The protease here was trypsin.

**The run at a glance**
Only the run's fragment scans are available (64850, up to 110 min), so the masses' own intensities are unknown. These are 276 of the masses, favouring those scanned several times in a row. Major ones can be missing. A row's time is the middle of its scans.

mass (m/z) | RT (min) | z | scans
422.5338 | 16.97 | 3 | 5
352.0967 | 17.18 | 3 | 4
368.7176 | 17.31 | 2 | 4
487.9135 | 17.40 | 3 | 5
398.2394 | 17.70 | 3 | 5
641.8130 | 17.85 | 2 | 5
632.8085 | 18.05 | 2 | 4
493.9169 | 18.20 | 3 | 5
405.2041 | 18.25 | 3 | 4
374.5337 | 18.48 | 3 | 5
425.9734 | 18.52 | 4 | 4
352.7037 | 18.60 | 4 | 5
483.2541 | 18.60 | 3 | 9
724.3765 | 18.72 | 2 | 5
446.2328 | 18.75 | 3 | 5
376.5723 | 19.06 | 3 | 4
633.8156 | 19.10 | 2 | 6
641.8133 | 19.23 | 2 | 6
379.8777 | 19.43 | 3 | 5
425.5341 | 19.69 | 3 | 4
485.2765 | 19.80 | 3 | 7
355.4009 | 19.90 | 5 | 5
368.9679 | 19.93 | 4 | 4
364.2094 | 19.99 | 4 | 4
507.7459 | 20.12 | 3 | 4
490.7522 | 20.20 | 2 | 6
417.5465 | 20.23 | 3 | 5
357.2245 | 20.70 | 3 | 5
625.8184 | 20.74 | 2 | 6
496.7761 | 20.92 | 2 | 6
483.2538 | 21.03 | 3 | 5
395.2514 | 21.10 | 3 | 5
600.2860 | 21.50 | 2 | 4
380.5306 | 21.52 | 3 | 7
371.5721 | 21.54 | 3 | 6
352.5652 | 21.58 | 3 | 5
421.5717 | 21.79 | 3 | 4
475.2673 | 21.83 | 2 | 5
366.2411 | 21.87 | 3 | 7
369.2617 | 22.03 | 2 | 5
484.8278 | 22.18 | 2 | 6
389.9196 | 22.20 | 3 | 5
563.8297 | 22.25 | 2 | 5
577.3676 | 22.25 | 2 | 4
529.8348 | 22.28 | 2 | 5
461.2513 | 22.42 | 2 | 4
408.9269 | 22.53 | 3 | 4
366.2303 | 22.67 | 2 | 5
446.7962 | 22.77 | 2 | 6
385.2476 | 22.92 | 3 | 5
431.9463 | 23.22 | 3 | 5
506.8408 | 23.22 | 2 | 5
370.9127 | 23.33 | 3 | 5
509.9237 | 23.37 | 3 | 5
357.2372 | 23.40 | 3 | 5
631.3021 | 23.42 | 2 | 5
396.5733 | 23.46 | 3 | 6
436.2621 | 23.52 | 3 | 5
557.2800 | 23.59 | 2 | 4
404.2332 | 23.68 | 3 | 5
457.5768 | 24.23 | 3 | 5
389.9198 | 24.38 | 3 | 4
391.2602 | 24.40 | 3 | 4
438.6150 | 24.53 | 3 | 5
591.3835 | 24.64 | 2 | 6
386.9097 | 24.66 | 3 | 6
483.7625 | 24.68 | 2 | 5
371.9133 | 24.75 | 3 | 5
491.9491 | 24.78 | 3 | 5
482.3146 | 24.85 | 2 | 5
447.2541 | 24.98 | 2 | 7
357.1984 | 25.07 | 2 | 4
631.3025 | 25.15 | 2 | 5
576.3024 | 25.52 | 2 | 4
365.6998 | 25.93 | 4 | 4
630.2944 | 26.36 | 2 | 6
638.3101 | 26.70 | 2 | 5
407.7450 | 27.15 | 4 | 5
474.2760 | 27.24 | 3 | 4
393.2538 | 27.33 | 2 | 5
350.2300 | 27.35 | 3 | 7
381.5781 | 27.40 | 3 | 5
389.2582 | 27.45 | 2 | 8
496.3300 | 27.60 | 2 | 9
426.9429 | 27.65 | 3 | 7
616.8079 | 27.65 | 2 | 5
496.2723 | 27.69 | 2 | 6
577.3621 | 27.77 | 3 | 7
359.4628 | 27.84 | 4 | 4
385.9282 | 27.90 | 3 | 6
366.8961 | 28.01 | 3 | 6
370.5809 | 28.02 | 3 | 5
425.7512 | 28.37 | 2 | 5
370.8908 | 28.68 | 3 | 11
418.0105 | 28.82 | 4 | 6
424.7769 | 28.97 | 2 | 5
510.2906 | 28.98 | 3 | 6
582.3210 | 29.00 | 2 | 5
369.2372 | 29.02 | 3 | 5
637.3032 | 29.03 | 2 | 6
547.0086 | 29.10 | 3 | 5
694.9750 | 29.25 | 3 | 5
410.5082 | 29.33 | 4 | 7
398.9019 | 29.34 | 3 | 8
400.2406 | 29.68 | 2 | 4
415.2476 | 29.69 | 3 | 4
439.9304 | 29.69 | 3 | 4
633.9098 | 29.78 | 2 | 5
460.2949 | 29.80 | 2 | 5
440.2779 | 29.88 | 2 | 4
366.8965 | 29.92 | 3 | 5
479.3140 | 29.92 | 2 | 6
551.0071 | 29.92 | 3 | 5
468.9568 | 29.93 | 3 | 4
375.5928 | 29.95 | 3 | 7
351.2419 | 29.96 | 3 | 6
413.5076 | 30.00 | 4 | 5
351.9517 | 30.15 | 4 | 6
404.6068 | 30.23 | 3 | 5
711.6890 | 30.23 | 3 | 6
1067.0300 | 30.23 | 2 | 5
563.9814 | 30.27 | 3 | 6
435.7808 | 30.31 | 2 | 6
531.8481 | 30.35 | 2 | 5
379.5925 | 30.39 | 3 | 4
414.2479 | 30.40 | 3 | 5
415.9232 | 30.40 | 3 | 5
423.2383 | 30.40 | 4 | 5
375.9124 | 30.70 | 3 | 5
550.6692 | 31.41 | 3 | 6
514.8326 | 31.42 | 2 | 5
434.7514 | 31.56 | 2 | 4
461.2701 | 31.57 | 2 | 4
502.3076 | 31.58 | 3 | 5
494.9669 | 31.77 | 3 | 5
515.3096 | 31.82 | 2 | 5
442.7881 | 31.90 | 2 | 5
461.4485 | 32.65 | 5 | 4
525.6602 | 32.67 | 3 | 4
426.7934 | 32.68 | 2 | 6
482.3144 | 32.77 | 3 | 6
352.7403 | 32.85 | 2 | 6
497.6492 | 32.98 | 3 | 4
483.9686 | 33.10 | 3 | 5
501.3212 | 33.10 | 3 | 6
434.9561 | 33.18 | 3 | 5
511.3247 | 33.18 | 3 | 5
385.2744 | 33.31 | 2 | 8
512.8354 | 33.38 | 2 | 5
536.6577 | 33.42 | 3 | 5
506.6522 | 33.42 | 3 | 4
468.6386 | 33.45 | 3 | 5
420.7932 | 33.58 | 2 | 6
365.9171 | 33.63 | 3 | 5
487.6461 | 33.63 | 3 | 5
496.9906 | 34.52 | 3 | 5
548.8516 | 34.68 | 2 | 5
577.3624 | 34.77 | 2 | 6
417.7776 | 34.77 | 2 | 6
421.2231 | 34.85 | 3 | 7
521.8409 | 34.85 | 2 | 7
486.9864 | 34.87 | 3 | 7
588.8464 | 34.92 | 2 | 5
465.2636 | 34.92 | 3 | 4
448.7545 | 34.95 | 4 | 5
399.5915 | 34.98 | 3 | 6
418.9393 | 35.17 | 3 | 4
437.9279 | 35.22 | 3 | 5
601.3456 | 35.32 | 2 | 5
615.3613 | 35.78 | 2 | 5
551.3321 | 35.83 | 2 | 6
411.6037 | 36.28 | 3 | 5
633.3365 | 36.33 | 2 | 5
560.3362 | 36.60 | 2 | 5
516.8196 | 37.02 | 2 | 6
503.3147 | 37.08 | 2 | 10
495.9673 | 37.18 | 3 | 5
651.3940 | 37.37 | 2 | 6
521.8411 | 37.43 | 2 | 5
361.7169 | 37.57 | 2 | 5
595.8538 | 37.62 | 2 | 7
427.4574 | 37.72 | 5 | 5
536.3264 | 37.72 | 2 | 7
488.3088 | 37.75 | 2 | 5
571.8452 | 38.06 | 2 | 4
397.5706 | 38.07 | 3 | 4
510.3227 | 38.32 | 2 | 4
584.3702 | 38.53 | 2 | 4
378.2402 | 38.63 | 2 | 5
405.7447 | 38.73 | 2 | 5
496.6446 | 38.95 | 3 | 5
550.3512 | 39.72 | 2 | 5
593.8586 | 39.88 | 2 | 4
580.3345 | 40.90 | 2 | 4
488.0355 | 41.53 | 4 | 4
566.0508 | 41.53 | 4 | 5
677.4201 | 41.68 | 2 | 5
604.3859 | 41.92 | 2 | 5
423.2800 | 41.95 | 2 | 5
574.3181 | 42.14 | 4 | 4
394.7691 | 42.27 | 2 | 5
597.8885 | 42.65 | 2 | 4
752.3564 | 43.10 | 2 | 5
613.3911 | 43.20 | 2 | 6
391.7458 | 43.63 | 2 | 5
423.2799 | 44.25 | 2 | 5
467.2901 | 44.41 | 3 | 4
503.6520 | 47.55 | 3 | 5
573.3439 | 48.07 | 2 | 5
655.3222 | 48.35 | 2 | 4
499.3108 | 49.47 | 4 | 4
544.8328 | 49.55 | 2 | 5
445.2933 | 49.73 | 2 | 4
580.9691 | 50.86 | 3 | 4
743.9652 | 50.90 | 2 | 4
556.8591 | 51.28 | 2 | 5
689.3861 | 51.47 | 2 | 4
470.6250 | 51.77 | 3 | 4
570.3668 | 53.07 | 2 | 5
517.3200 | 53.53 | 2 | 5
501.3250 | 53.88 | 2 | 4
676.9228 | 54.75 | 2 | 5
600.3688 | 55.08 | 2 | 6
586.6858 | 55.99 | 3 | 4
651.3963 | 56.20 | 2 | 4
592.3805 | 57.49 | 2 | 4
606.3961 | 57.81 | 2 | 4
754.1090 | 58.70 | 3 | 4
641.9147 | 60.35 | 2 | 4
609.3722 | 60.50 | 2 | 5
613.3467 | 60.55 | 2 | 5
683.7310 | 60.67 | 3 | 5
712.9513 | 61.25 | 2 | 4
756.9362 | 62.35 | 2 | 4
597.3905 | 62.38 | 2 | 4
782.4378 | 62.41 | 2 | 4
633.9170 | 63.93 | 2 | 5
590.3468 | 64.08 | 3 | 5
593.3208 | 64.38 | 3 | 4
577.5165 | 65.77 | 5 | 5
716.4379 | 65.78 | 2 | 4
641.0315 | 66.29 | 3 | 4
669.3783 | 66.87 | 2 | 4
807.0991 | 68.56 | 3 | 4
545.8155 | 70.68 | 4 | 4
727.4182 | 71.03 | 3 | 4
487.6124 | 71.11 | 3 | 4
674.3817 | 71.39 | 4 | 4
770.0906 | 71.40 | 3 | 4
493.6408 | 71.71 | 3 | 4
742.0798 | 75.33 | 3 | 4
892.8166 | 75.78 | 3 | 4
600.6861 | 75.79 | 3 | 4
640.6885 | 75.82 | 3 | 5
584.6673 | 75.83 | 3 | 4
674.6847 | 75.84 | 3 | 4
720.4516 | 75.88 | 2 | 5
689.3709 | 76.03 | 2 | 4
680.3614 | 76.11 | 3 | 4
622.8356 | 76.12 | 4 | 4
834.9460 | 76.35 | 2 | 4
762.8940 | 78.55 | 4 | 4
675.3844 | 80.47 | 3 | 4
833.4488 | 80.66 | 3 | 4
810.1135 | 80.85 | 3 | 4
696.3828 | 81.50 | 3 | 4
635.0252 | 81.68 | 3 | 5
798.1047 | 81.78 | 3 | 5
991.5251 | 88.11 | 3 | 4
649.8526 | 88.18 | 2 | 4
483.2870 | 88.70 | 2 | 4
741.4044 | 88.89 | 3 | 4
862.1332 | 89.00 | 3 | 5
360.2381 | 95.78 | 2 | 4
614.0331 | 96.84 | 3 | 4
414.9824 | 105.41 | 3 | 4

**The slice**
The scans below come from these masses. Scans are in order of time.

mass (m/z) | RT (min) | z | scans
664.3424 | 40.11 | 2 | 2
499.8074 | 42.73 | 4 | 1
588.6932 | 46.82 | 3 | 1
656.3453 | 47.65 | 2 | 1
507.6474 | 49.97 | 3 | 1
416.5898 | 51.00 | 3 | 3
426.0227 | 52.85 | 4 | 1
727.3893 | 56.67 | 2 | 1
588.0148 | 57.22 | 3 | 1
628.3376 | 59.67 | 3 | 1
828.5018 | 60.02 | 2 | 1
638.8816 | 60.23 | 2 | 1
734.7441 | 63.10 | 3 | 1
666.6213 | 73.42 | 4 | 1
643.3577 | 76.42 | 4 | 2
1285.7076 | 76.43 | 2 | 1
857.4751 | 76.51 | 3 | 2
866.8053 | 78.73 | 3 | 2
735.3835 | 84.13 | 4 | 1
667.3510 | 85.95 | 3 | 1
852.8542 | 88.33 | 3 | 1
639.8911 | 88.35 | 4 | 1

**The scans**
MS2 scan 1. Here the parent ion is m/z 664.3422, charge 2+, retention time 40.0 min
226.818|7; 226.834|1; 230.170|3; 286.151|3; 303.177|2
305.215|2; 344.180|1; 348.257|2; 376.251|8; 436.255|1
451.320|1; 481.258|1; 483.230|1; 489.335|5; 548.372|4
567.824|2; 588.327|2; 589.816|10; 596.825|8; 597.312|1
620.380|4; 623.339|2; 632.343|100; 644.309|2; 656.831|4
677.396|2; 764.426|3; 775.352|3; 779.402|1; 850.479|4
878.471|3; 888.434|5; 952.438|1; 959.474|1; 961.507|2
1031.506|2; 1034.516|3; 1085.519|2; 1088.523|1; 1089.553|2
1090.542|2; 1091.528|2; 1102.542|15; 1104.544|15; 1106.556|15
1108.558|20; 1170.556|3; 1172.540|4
Best hit: (tmtpro)-ALMGSNM(ox)QR (0.90)
Matched peaks:
286.151	y2-NH3
303.177	y2
305.215	tag ion
348.257	a1
376.251	b1
489.335	b2
620.380	b3
632.343	parent-CH4SO^2
644.309	y6-CH4SO
677.396	b4
764.426	b5
775.352	y7-CH4SO
850.479	a6
878.471	b6
888.434	y8-CH4SO
952.438	y8
961.507	b7-CH4SO

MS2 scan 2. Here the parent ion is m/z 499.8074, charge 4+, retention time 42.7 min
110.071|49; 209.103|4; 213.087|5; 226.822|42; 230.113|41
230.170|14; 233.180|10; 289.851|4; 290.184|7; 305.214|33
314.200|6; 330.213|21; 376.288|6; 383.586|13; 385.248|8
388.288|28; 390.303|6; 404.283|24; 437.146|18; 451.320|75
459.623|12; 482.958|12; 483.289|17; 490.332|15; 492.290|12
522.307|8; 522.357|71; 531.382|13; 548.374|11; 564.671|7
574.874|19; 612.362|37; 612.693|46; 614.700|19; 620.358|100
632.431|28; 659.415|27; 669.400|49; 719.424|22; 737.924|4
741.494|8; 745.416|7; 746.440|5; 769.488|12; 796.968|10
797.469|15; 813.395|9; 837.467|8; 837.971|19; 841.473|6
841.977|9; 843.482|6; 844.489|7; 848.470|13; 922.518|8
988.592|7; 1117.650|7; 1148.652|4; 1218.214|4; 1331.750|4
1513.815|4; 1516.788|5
Best hit: (tmtpro)-VTDVEGK(tmtpro)HAK(tmtpro) (0.99)
Matched peaks:
110.071	immonium H
209.103	internal HA
305.214	tag ion
330.213	y3^2
376.288	a1
383.586	y5^3
404.283	b1
451.320	y1
459.623	y7^3
490.332	internal GK(tmtpro)
492.290	b8^3
522.357	y2
574.874	y5^2
620.358	b3
659.415	y3
669.400	b7^2
719.424	b4
737.924	b8^2
746.440	y8^2
796.968	y9^2
797.469	y9^2+i
848.470	b5

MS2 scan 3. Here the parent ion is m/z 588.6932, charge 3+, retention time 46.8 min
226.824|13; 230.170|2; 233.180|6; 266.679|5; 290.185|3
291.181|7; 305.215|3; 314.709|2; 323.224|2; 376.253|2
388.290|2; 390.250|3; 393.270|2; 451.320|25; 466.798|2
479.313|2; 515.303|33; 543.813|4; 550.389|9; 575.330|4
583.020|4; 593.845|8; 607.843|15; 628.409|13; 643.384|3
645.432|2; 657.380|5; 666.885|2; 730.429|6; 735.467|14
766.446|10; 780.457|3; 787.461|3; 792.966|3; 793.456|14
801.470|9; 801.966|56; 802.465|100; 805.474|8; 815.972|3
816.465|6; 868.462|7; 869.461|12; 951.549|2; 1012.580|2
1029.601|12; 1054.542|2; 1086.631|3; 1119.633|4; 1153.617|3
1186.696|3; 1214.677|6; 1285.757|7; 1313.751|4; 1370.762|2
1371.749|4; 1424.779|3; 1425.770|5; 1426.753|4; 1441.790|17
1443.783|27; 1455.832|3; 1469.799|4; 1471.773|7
Best hit: (tmtpro)-ARLPATDGQVK(tmtpro) (0.99)
Matched peaks:
266.679	b2^2
305.215	tag ion
314.709	b3-NH3^2
323.224	b3^2
376.253	b1
451.320	y1
515.303	b7^2
543.813	b8^2
550.389	y2
583.020	parent-NH3^3
607.843	b9^2
628.409	b3-NH3
645.432	b3
657.380	b10^2
735.467	y4
951.549	y6
1012.580	b7-NH3
1029.601	b7
1086.631	b8
1119.633	y8
1214.677	b9
1285.757	a10
1313.751	b10

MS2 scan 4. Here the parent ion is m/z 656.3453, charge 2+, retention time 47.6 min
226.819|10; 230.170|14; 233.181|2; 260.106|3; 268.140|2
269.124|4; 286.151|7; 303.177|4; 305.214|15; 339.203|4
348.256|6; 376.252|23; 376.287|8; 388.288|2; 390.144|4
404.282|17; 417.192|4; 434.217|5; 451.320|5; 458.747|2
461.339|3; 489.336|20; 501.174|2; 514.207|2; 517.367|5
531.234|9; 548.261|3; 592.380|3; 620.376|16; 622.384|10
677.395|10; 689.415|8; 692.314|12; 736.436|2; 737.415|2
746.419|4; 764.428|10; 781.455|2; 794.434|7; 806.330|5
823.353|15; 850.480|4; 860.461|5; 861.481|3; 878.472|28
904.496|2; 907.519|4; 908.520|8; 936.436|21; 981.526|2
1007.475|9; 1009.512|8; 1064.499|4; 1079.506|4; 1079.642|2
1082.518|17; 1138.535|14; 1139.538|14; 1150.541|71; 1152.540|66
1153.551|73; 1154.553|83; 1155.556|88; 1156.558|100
Compared with scan 1, the neutral mass is about 15.99 Da lighter. Shared peaks include scan 1's b1, b2, b3, b4, b5, b6 and y2. Moved by the same mass: scan 1's y8 to 936.436.
Best hit: (tmtpro)-ALMGSNMQR (0.99)
Matched peaks:
286.151	y2-NH3
303.177	y2
305.214	tag ion
348.256	a1
376.252	b1
390.144	internal MGSN
417.192	y3-NH3
434.217	y3
461.339	a2
489.336	b2
531.234	y4-NH3
548.261	y4
592.380	a3
620.376	b3
677.395	b4
692.314	y6
736.436	a5
746.419	b5-H2O
764.428	b5
806.330	y7-NH3
823.353	y7
850.480	a6
860.461	b6-H2O
878.472	b6
936.436	y8
1009.512	b7
Probable co-eluting peptide: (tmtpro)-VIGDGNK(tmtpro) [z=2] - y1 451.320, b2 517.367, y3 622.384, b4 689.415, y4 737.415, y5 794.434, y6 907.519

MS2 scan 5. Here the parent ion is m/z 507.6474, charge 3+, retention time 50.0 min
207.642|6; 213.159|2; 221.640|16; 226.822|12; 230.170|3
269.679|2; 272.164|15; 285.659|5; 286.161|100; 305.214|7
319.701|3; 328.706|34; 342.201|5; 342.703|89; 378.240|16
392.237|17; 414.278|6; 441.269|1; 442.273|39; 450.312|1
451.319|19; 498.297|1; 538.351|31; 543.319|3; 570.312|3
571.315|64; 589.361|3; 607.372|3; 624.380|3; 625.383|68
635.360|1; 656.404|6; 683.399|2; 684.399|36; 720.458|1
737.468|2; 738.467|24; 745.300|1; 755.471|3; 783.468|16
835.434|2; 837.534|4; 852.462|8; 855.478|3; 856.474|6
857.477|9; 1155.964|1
Best hit: (tmtpro)-HELVISSK(tmtpro) (0.99)
Matched peaks:
213.159	internal LV
221.640	b1^2
269.679	y2^2
286.161	b2^2
305.214	tag ion
342.201	internal ELV
342.703	b3^2
392.237	b4^2
414.278	a1
442.273	b1
451.319	y1
538.351	y2
543.319	a2
571.315	b2
607.372	y3-H2O
625.383	y3
656.404	a3
684.399	b3
720.458	y4-H2O
738.467	y4
755.471	a4
783.468	b4
837.534	y5

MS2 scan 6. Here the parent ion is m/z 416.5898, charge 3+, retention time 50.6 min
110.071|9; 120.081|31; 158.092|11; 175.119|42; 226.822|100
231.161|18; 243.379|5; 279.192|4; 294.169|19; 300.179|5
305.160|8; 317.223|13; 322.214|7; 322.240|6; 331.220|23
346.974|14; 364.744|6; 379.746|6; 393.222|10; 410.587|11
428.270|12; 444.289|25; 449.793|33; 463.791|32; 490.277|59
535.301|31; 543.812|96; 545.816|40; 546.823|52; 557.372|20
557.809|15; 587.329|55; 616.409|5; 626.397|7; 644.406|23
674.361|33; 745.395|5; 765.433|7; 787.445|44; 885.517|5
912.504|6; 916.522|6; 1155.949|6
Best hit: (tmtpro)-RLSPPAFR (0.99)
Matched peaks:
120.081	immonium F
158.092	y1-NH3
175.119	y1
231.161	b1^2
279.192	b2-NH3^2
294.169	y5^2
305.160	y2-NH3
322.214	b3-H2O^2
331.220	b3^2
379.746	b4^2
393.222	y3
410.587	parent-H2O^3
428.270	b5^2
463.791	b6^2
490.277	y4
557.372	b2-NH3
587.329	y5
644.406	b3-NH3
674.361	y6
787.445	y7

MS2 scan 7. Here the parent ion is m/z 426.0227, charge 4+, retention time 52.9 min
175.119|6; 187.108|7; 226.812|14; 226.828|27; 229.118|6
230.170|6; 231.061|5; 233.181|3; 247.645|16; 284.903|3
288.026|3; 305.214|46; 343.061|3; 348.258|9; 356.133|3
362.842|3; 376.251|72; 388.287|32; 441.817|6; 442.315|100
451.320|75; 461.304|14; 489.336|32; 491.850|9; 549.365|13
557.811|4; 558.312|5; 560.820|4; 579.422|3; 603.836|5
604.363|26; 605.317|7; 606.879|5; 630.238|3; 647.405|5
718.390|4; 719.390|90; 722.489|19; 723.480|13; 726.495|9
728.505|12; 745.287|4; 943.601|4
Best hit: (tmtpro)-ALDDVK(tmtpro)K(tmtpro) (0.99)
Matched peaks:
229.118	internal LD
231.061	internal DD
305.214	tag ion
348.258	a1
376.251	b1
442.315	y2^2
451.320	y1
489.336	b2
491.850	y3^2
549.365	y4^2
604.363	b3
606.879	y5^2
647.405	internal DVK(tmtpro)
719.390	b4

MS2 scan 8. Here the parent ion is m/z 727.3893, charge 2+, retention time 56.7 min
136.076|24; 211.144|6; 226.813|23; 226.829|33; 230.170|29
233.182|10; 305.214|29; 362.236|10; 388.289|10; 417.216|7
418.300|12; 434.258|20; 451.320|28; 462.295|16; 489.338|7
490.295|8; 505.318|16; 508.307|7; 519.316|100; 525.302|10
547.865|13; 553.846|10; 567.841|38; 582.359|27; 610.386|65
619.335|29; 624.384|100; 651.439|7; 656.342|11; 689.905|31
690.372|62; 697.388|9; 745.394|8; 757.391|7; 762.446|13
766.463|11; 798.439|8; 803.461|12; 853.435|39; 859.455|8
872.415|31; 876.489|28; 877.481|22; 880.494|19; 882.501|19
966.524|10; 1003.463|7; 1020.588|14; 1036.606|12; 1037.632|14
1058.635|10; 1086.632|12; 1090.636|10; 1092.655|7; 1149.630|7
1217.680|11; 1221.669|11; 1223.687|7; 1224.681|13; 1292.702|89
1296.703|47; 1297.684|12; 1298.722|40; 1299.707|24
Best hit: (tmtpro)-GYMTDMK(tmtpro) (0.90)
Matched peaks:
136.076	immonium Y
305.214	tag ion
362.236	b1
451.320	y1
525.302	b2
582.359	y2
656.342	b3
697.388	y3
757.391	b4
798.439	y4
872.415	b5
1003.463	b6

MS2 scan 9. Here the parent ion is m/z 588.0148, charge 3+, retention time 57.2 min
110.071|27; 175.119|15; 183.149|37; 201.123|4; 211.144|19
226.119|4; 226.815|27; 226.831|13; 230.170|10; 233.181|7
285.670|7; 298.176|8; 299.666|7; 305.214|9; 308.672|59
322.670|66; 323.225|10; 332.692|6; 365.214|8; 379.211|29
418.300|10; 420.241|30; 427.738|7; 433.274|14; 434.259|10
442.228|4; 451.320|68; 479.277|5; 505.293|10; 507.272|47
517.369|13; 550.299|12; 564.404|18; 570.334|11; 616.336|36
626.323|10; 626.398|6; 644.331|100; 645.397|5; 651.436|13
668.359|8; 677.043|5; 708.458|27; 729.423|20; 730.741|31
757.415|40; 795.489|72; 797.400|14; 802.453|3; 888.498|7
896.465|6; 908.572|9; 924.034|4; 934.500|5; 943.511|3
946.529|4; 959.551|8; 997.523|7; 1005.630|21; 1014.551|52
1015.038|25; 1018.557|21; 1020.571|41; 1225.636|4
Best hit: (tmtpro)-DSHLPISGSIK(tmtpro) (0.99)
Matched peaks:
110.071	immonium H
183.149	internal LP-CO
201.123	internal IS
211.144	internal LP
298.176	internal PIS
305.214	tag ion
322.670	b3^2
379.211	b4^2
420.241	b1
427.738	b5^2
442.228	internal PISGS
451.320	y1
479.277	a2
507.272	b2
564.404	y2
616.336	a3
626.323	b3-H2O
644.331	b3
651.436	y3
708.458	y4
729.423	a4
757.415	b4
795.489	y5
908.572	y6
1005.630	y7

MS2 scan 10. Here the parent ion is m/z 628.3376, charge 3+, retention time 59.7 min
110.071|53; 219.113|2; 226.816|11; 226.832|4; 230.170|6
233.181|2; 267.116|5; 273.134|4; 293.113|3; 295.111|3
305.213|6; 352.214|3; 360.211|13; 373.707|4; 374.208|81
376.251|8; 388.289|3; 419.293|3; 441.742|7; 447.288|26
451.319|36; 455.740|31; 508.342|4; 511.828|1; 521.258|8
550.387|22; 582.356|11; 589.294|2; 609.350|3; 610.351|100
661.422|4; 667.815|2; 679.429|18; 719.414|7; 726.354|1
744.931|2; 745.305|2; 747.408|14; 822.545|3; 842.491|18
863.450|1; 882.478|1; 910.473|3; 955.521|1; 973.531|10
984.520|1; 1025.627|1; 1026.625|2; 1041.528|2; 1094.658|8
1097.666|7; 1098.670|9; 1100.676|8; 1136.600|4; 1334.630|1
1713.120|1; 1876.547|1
Best hit: (tmtpro)-AAYHYMYEVK(tmtpro) (0.99)
Matched peaks:
110.071	immonium H
267.116	internal YM-CO
293.113	internal YE
295.111	internal YM
305.213	tag ion
374.208	b4^2
376.251	b1
419.293	a2
447.288	b2
451.319	y1
455.740	b5^2
521.258	b6^2
550.387	y2
582.356	a3
610.351	b3
661.422	y3-H2O
679.429	y3
719.414	a4
747.408	b4
842.491	y4
882.478	a5
910.473	b5
955.521	y5-H2O
973.531	y5
1136.600	y6

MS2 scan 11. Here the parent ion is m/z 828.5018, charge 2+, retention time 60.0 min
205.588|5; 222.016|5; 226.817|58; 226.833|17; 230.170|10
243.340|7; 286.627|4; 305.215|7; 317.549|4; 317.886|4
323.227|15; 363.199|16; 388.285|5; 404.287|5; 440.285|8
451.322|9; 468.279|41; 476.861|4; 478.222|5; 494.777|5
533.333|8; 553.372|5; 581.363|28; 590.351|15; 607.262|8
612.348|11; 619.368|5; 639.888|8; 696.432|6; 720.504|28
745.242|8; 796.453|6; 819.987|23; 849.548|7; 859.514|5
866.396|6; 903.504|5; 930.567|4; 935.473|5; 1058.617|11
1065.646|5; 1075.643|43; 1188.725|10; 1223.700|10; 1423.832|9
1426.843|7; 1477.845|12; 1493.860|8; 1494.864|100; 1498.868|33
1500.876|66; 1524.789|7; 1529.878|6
Best hit: (tmtpro)-YIPEELRK(tmtpro) (0.95)
Matched peaks:
305.215	tag ion
440.285	a1
451.322	y1
468.279	b1
553.372	a2
581.363	b2
720.504	y3
819.987	parent-NH3^2
849.548	y4
1058.617	y6-NH3
1075.643	y6
1188.725	y7

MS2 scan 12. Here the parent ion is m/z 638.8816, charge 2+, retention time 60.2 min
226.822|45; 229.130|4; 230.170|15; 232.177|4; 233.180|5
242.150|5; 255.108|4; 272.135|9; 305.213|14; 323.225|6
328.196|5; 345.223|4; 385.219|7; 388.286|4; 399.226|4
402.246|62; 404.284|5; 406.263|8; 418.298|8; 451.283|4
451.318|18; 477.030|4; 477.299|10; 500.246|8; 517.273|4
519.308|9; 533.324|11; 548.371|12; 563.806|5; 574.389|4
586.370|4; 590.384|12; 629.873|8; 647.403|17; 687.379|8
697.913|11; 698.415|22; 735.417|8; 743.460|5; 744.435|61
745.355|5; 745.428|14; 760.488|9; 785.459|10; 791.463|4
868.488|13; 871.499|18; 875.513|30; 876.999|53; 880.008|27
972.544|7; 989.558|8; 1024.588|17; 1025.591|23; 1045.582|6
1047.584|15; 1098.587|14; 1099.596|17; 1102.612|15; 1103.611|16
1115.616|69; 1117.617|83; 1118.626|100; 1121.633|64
Best hit: (tmtpro)-TALGIDINR (0.99)
Matched peaks:
272.135	y2-NH3
305.213	tag ion
385.219	y3-NH3
402.246	y3
406.263	b1
477.299	b2
500.246	y4-NH3
517.273	y4
590.384	b3
629.873	parent-H2O^2
647.403	b4
687.379	y6
760.488	b5
871.499	y8
875.513	b6

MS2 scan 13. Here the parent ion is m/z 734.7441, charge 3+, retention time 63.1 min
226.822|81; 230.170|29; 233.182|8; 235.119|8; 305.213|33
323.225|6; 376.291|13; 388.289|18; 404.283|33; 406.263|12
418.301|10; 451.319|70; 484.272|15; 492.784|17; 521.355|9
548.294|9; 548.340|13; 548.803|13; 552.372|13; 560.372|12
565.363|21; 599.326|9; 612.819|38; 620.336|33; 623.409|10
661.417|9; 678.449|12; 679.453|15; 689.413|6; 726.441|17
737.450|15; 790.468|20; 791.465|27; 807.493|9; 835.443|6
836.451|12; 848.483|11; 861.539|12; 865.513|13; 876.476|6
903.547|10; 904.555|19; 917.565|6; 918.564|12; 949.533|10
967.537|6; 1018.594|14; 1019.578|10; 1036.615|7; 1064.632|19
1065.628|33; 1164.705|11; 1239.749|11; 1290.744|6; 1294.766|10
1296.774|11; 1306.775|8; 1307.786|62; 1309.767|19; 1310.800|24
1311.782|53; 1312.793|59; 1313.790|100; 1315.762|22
Best hit: (tmtpro)-WEIPHQEIQNATK(tmtpro) (0.99)
Matched peaks:
305.213	tag ion
451.319	y1
484.272	b5^2
548.294	b6^2
552.372	y2
612.819	b7^2
620.336	b2
623.409	y3
737.450	y4
848.483	y5-NH3
865.513	y5
949.533	b5-H2O
967.537	b5
Probable co-eluting peptide: (tmtpro)-VGSLEINK(tmtpro) [z=2] - b3 548.340, y2 565.363, y3 678.449, b5 790.468, y4 807.493, b6 903.547, y7 1064.632

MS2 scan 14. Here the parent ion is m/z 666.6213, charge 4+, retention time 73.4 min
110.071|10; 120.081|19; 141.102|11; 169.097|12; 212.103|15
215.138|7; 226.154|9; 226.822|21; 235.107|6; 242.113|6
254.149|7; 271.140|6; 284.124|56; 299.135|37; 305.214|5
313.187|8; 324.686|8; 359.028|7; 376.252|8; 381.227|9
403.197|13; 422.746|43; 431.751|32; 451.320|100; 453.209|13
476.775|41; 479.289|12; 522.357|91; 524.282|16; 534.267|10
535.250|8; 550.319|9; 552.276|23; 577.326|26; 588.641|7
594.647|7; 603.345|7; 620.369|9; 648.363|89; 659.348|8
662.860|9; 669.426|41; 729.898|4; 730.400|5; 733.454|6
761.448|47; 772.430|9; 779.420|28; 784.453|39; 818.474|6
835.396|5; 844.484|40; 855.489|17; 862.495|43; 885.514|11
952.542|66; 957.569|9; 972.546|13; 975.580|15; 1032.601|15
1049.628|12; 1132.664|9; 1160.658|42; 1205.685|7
Best hit: (tmtpro)-AGSGALTLGQPNSPGVPADFAK(tmtpro) (0.99)
Matched peaks:
120.081	immonium F
141.102	internal PA-CO
169.097	internal PA
212.103	internal PN
215.138	internal LT
242.113	internal SPG
254.149	internal PGV
284.124	internal PAD
299.135	internal PNS
305.214	tag ion
376.252	b1
451.320	y1
453.209	internal PNSPG
476.775	y6^2
522.357	y2
552.276	internal PNSPGV
577.326	b4
603.345	y9^2
620.369	a5
648.363	b5
669.426	y3
733.454	a6
761.448	b6
784.453	y4
844.484	b7-H2O
855.489	y5
862.495	b7
952.542	y6
957.569	b8-H2O
975.580	b8
1032.601	b9
1132.664	a10
1160.658	b10
1205.685	y9
Probable co-eluting peptide: (tmtpro)-RPNLWQITEDHSLINEQLR [z=4] - y5 659.348, y6 772.430, y7 885.514, y8 972.546

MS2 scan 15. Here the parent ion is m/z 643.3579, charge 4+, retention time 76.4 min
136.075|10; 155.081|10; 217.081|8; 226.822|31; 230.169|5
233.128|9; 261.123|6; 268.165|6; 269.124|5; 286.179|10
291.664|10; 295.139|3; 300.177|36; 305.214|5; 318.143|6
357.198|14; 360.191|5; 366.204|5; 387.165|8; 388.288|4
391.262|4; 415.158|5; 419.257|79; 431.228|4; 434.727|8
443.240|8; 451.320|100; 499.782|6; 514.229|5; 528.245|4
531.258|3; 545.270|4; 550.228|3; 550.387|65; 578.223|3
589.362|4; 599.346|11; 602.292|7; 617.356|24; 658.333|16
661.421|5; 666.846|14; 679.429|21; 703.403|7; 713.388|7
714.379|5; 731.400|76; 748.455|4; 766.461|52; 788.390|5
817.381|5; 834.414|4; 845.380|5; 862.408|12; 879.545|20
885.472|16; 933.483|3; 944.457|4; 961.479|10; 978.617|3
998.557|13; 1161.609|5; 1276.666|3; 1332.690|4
Best hit: (tmtpro)-NPTNPGLYNGPYVISEVK(tmtpro) (0.98)
Matched peaks:
136.075	immonium Y
155.081	internal PG
217.081	internal SE
233.128	internal PY-CO
261.123	internal PY
268.165	internal PGL
269.124	internal NPG
305.214	tag ion
318.143	internal GPY
360.191	internal PYV
391.262	a1
419.257	b1
431.228	internal PGLY
451.320	y1
545.270	internal PGLYN
550.387	y2
589.362	a3
599.346	b3-H2O
602.292	internal PGLYNG
617.356	b3
661.421	y3-H2O
679.429	y3
703.403	a4
713.388	b4-H2O
714.379	b4-NH3
731.400	b4
748.455	y4-H2O
766.461	y4
879.545	y5
885.472	b6
978.617	y6
998.557	b7
1332.690	b10

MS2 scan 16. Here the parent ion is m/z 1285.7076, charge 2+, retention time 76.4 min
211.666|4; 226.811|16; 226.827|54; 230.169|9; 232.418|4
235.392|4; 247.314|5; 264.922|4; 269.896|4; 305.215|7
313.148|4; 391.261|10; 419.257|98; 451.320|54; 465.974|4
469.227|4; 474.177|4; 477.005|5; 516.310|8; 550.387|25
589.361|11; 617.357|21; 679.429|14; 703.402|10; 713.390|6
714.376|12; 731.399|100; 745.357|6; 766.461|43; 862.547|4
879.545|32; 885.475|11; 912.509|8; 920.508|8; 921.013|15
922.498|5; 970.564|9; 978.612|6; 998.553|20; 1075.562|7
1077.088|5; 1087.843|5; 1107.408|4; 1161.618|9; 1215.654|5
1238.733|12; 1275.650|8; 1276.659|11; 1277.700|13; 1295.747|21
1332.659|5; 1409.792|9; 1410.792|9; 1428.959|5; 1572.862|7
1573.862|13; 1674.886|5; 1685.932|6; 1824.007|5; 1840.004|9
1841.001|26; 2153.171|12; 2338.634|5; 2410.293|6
The same neutral mass as scan 15, at another charge and at about the same time. Recurring here: scan 15's b6, b7, y1, y2, y3, y4, y5 and y6.
Best hit: (tmtpro)-NPTNPGLYNGPYVISEVK(tmtpro) (0.99)
Matched peaks:
305.215	tag ion
313.148	internal PTN
391.261	a1
419.257	b1
451.320	y1
516.310	b2
550.387	y2
589.361	a3
617.357	b3
679.429	y3
703.402	a4
713.390	b4-H2O
714.376	b4-NH3
731.399	b4
766.461	y4
879.545	y5
885.475	b6
920.508	y14^2
921.013	y14^2+i
970.564	a7
978.612	y6
998.553	b7
1161.618	b8
1238.733	y8
1275.650	b9
1276.659	b9+i
1295.747	y9
1409.792	y10
1410.792	y10+i
1572.862	y11
1573.862	y11+i
1685.932	y12
1840.004	y14

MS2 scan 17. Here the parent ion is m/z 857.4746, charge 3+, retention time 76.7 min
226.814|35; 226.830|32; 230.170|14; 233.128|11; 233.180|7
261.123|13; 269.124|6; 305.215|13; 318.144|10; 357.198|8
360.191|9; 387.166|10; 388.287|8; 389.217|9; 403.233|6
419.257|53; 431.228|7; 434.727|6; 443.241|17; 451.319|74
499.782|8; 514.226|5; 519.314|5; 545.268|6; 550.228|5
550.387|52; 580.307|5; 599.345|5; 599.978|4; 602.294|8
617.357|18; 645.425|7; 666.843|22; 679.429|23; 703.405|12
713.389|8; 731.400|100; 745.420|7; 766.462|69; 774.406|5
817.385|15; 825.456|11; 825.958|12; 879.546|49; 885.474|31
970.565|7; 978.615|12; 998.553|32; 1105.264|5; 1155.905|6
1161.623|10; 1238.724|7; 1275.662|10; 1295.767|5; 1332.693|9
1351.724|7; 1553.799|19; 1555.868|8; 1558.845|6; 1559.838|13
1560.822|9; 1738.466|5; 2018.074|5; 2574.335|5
Same neutral mass as scan 15, in a different charge state and at about the same time. Shared peaks include scan 15's b7, b10, y1, y2, y3, y4, y5 and y6.
Best hit: (tmtpro)-NPTNPGLYNGPYVISEVK(tmtpro) (0.90); alternatively (tmtpro)-NPTNPGLYNGPYVITDVK(tmtpro) (0.05)
More than one sequence is compatible with the scan.
Matched peaks under the best match:
233.128	internal PY-CO
261.123	internal PY
269.124	internal NPG
305.215	tag ion
318.144	internal GPY
360.191	internal PYV
419.257	b1
431.228	internal PGLY
451.319	y1
545.268	internal PGLYN
550.387	y2
580.307	internal PTNPGL
599.345	b3-H2O
602.294	internal PGLYNG
617.357	b3
679.429	y3
703.405	a4
713.389	b4-H2O
731.400	b4
766.462	y4
879.546	y5
885.474	b6
970.565	a7
978.615	y6
998.553	b7
1161.623	b8
1238.724	y8
1275.662	b9
1332.693	b10

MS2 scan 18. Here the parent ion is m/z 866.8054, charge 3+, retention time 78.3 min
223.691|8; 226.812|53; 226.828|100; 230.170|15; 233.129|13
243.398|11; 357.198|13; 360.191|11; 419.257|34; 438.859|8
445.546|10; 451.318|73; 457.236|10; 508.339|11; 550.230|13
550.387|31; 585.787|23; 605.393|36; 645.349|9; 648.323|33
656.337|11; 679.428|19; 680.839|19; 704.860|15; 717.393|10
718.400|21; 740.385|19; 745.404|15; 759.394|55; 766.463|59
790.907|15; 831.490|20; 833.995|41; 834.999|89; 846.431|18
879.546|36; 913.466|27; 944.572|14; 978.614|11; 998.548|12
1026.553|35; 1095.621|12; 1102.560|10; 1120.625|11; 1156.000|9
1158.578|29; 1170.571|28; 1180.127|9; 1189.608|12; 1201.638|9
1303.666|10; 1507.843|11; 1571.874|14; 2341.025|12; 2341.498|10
Against scan 15, this peptide measures about 27.99 Da heavier. Recurring here: that scan's b1, y1, y2, y3, y4, y5 and y6. Moved by the same mass: that scan's b3 to 645.349, b4 to 759.394, b6 to 913.466, b7 to 1026.553.
Best hit: (tmtpro)-NPT(fo)NPGLYNGPYVISEVK(tmtpro) (0.90)
Matched peaks:
360.191	internal PYV
419.257	b1
451.318	y1
550.387	y2
645.349	b3
679.428	y3
759.394	b4
766.463	y4
879.546	y5
913.466	b6
978.614	y6
1026.553	b7
1189.608	b8
1303.666	b9

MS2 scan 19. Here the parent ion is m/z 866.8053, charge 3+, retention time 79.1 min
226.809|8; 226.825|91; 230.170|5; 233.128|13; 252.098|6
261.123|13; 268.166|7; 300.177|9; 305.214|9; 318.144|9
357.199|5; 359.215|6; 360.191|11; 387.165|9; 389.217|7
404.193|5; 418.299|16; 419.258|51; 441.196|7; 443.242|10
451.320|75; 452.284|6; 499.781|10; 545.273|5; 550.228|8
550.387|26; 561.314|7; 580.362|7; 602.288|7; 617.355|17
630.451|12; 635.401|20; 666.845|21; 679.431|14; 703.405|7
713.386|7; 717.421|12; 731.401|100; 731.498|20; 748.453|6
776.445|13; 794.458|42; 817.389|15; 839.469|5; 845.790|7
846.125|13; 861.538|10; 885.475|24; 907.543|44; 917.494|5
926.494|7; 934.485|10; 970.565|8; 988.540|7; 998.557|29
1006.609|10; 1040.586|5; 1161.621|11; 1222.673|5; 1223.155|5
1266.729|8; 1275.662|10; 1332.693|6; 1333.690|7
Same precursor as scan 18. A modification may sit on another residue here, which would move the fragments between the two sites. Shared peaks include that scan's b1, y1, y2 and y3.
Best hit: (tmtpro)-NPTNPGLYNGPYVIS(fo)EVK(tmtpro) (0.90)
Matched peaks:
233.128	internal PY-CO
261.123	internal PY
268.166	internal PGL
305.214	tag ion
318.144	internal GPY
360.191	internal PYV
389.217	y4-NH3^2
419.258	b1
451.320	y1
545.273	internal PGLYN
550.387	y2
617.355	b3
679.431	y3
703.405	a4
713.386	b4-H2O
731.401	b4
776.445	y4-H2O
794.458	y4
885.475	b6
907.543	y5
970.565	a7
998.557	b7
1006.609	y6
1161.621	b8
1266.729	y8
1275.662	b9
1332.693	b10
1333.690	b10+i

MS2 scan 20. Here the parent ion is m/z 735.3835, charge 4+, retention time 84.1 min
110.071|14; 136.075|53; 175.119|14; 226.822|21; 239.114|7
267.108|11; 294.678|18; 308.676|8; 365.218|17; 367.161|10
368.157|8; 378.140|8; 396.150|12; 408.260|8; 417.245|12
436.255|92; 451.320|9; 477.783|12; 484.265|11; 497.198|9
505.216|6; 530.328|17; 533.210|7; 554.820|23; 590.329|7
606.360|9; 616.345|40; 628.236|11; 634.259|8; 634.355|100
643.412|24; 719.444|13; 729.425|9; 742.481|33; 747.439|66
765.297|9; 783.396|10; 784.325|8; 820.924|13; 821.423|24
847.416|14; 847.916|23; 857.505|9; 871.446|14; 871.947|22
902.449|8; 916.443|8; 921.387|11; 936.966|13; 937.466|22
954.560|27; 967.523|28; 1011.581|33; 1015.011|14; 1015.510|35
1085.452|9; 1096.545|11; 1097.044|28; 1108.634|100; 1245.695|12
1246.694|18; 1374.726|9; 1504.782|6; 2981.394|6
Best hit: (tmtpro)-MPTIYGVMTHEEHPGPDVLLLER (0.99)
Matched peaks:
110.071	immonium H
136.075	immonium Y
175.119	y1
239.114	internal TH
267.108	internal HE
367.161	internal PGPD
368.157	internal THE
378.140	internal HEE-H2O
396.150	internal HEE
408.260	a1
417.245	y3
436.255	b1
477.783	y8^2
497.198	internal THEE
530.328	y4
533.210	internal HEEH
554.820	y10^2
606.360	a3
616.345	b3-H2O
634.355	b3
643.412	y5
719.444	a4
729.425	b4-H2O
742.481	y6
747.439	b4
820.924	y14^2
821.423	y14^2+i
847.416	b12^2
847.916	b12^2+i
857.505	y7
871.446	y15^2
871.947	y15^2+i
936.966	y16^2
937.466	y16^2+i
954.560	y8
967.523	b6
1011.581	y9
1015.011	y18^2
1096.545	y19^2
1097.044	y19^2+i
1108.634	y10
1245.695	y11
1246.694	y11+i
1374.726	y12

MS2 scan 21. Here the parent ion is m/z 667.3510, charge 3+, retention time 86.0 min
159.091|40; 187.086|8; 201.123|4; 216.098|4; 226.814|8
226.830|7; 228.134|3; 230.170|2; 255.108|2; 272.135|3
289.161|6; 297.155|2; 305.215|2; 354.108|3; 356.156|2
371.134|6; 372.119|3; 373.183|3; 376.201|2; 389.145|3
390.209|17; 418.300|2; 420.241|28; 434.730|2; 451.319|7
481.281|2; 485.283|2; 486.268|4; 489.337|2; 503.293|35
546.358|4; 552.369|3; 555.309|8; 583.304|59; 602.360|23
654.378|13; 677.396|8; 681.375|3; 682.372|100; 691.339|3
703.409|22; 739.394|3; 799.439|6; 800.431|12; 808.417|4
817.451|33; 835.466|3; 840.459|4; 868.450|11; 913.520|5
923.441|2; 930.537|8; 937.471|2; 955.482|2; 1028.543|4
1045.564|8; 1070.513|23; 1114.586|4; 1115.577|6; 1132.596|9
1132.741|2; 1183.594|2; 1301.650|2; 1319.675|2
Best hit: (tmtpro)-DYVWSDLNTVLTNR (0.99)
Matched peaks:
159.091	immonium W
201.123	internal TV
216.098	internal NT
228.134	internal LN
272.135	y2-NH3
289.161	y2
305.215	tag ion
371.134	internal WSD-H2O
373.183	y3-NH3
389.145	internal WSD
390.209	y3
420.241	b1
485.283	y4-H2O
486.268	y4-NH3
503.293	y4
555.309	a2
583.304	b2
602.360	y5
654.378	a3
682.372	b3
703.409	y6
799.439	y7-H2O
800.431	y7-NH3
817.451	y7
840.459	a4
868.450	b4
930.537	y8
937.471	b5-H2O
955.482	b5
1028.543	y9-NH3
1045.564	y9
1070.513	b6
1114.586	y10-H2O
1115.577	y10-NH3
1132.596	y10
1183.594	b7
1301.650	y11-NH3

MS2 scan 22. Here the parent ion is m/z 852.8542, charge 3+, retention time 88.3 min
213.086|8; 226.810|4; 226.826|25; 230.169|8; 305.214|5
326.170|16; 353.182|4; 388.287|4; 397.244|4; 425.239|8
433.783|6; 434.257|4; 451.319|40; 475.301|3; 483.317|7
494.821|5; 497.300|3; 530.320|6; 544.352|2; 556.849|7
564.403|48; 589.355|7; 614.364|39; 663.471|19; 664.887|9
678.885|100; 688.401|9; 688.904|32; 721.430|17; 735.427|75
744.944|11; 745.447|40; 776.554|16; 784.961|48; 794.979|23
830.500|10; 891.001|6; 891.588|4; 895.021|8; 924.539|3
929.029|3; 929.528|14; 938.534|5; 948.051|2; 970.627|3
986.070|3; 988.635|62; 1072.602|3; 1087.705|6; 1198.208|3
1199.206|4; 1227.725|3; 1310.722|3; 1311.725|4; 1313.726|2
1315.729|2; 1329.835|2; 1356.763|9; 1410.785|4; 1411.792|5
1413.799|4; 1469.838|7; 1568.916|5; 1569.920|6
Best hit: (tmtpro)-EK(tmtpro)VFDEIVPDLVLK(tmtpro) (0.99)
Matched peaks:
213.086	internal PD
305.214	tag ion
326.170	internal PDL
425.239	internal IVPD
433.783	b2^2
434.257	b1
451.319	y1
483.317	b3^2
494.821	y6^2
544.352	y7^2
556.849	b4^2
564.403	y2
614.364	b5^2
663.471	y3
678.885	b6^2
735.427	b7^2
776.554	y4
784.961	b8^2
891.001	b10^2
891.588	y5
938.534	b11-H2O^2
970.627	y6-H2O
988.635	y6
1087.705	y7
1227.725	b5
1329.835	y9
1356.763	b6
1469.838	b7
1568.916	b8
1569.920	b8+i

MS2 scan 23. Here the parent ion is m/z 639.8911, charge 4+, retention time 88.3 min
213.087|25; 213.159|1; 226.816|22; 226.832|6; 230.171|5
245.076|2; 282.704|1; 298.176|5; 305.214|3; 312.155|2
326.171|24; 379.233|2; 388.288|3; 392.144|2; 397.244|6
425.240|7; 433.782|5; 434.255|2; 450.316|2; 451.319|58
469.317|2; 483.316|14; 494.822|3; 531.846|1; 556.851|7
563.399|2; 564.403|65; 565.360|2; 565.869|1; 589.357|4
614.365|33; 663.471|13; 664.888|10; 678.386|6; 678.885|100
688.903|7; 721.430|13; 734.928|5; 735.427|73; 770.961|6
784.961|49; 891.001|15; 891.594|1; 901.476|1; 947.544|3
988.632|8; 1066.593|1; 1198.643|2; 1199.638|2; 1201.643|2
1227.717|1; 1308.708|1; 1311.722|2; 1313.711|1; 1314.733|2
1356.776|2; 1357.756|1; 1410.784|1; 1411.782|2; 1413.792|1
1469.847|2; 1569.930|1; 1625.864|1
Same neutral mass as scan 22, at another charge and at about the same time. The peaks in common include that scan's b7^2, b8^2, b10^2, y1, y2, y3, y6 and y6^2.
Best hit: (tmtpro)-EK(tmtpro)VFDEIVPDLVLK(tmtpro) (0.99)
Matched peaks:
213.087	internal PD
213.159	internal IV
245.076	internal DE
282.704	y2^2
305.214	tag ion
312.155	internal VPD
326.171	internal PDL
392.144	internal FDE
425.240	internal IVPD
433.782	b2^2
434.255	b1
451.319	y1
483.316	b3^2
494.822	y6^2
556.851	b4^2
564.403	y2
614.365	b5^2
663.471	y3
678.885	b6^2
735.427	b7^2
784.961	b8^2
891.001	b10^2
947.544	b11^2
988.632	y6
1227.717	b5
1469.847	b7

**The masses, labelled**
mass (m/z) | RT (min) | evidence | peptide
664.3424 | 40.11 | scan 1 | (tmtpro)-ALMGSNM(ox)QR
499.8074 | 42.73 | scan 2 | (tmtpro)-VTDVEGK(tmtpro)HAK(tmtpro)
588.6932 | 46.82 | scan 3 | (tmtpro)-ARLPATDGQVK(tmtpro)
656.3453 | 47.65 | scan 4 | (tmtpro)-ALMGSNMQR
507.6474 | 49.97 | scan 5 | (tmtpro)-HELVISSK(tmtpro)
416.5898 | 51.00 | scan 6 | (tmtpro)-RLSPPAFR
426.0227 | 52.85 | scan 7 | (tmtpro)-ALDDVK(tmtpro)K(tmtpro)
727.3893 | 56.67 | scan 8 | (tmtpro)-GYMTDMK(tmtpro)
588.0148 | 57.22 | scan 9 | (tmtpro)-DSHLPISGSIK(tmtpro)
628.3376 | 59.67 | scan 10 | (tmtpro)-AAYHYMYEVK(tmtpro)
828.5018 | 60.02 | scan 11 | (tmtpro)-YIPEELRK(tmtpro)
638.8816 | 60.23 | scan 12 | (tmtpro)-TALGIDINR
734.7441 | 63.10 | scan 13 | (tmtpro)-WEIPHQEIQNATK(tmtpro)
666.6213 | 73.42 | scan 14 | (tmtpro)-AGSGALTLGQPNSPGVPADFAK(tmtpro)
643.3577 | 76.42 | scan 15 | (tmtpro)-NPTNPGLYNGPYVISEVK(tmtpro)
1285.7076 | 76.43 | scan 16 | (tmtpro)-NPTNPGLYNGPYVISEVK(tmtpro)
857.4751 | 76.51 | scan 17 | (tmtpro)-NPTNPGLYNGPYVISEVK(tmtpro)
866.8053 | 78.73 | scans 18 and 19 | (tmtpro)-NPTNPGLYNGPYVIS(fo)EVK(tmtpro)
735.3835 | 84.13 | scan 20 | (tmtpro)-MPTIYGVMTHEEHPGPDVLLLER
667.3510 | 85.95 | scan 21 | (tmtpro)-DYVWSDLNTVLTNR
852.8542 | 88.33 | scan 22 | (tmtpro)-EK(tmtpro)VFDEIVPDLVLK(tmtpro)
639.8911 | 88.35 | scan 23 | (tmtpro)-EK(tmtpro)VFDEIVPDLVLK(tmtpro)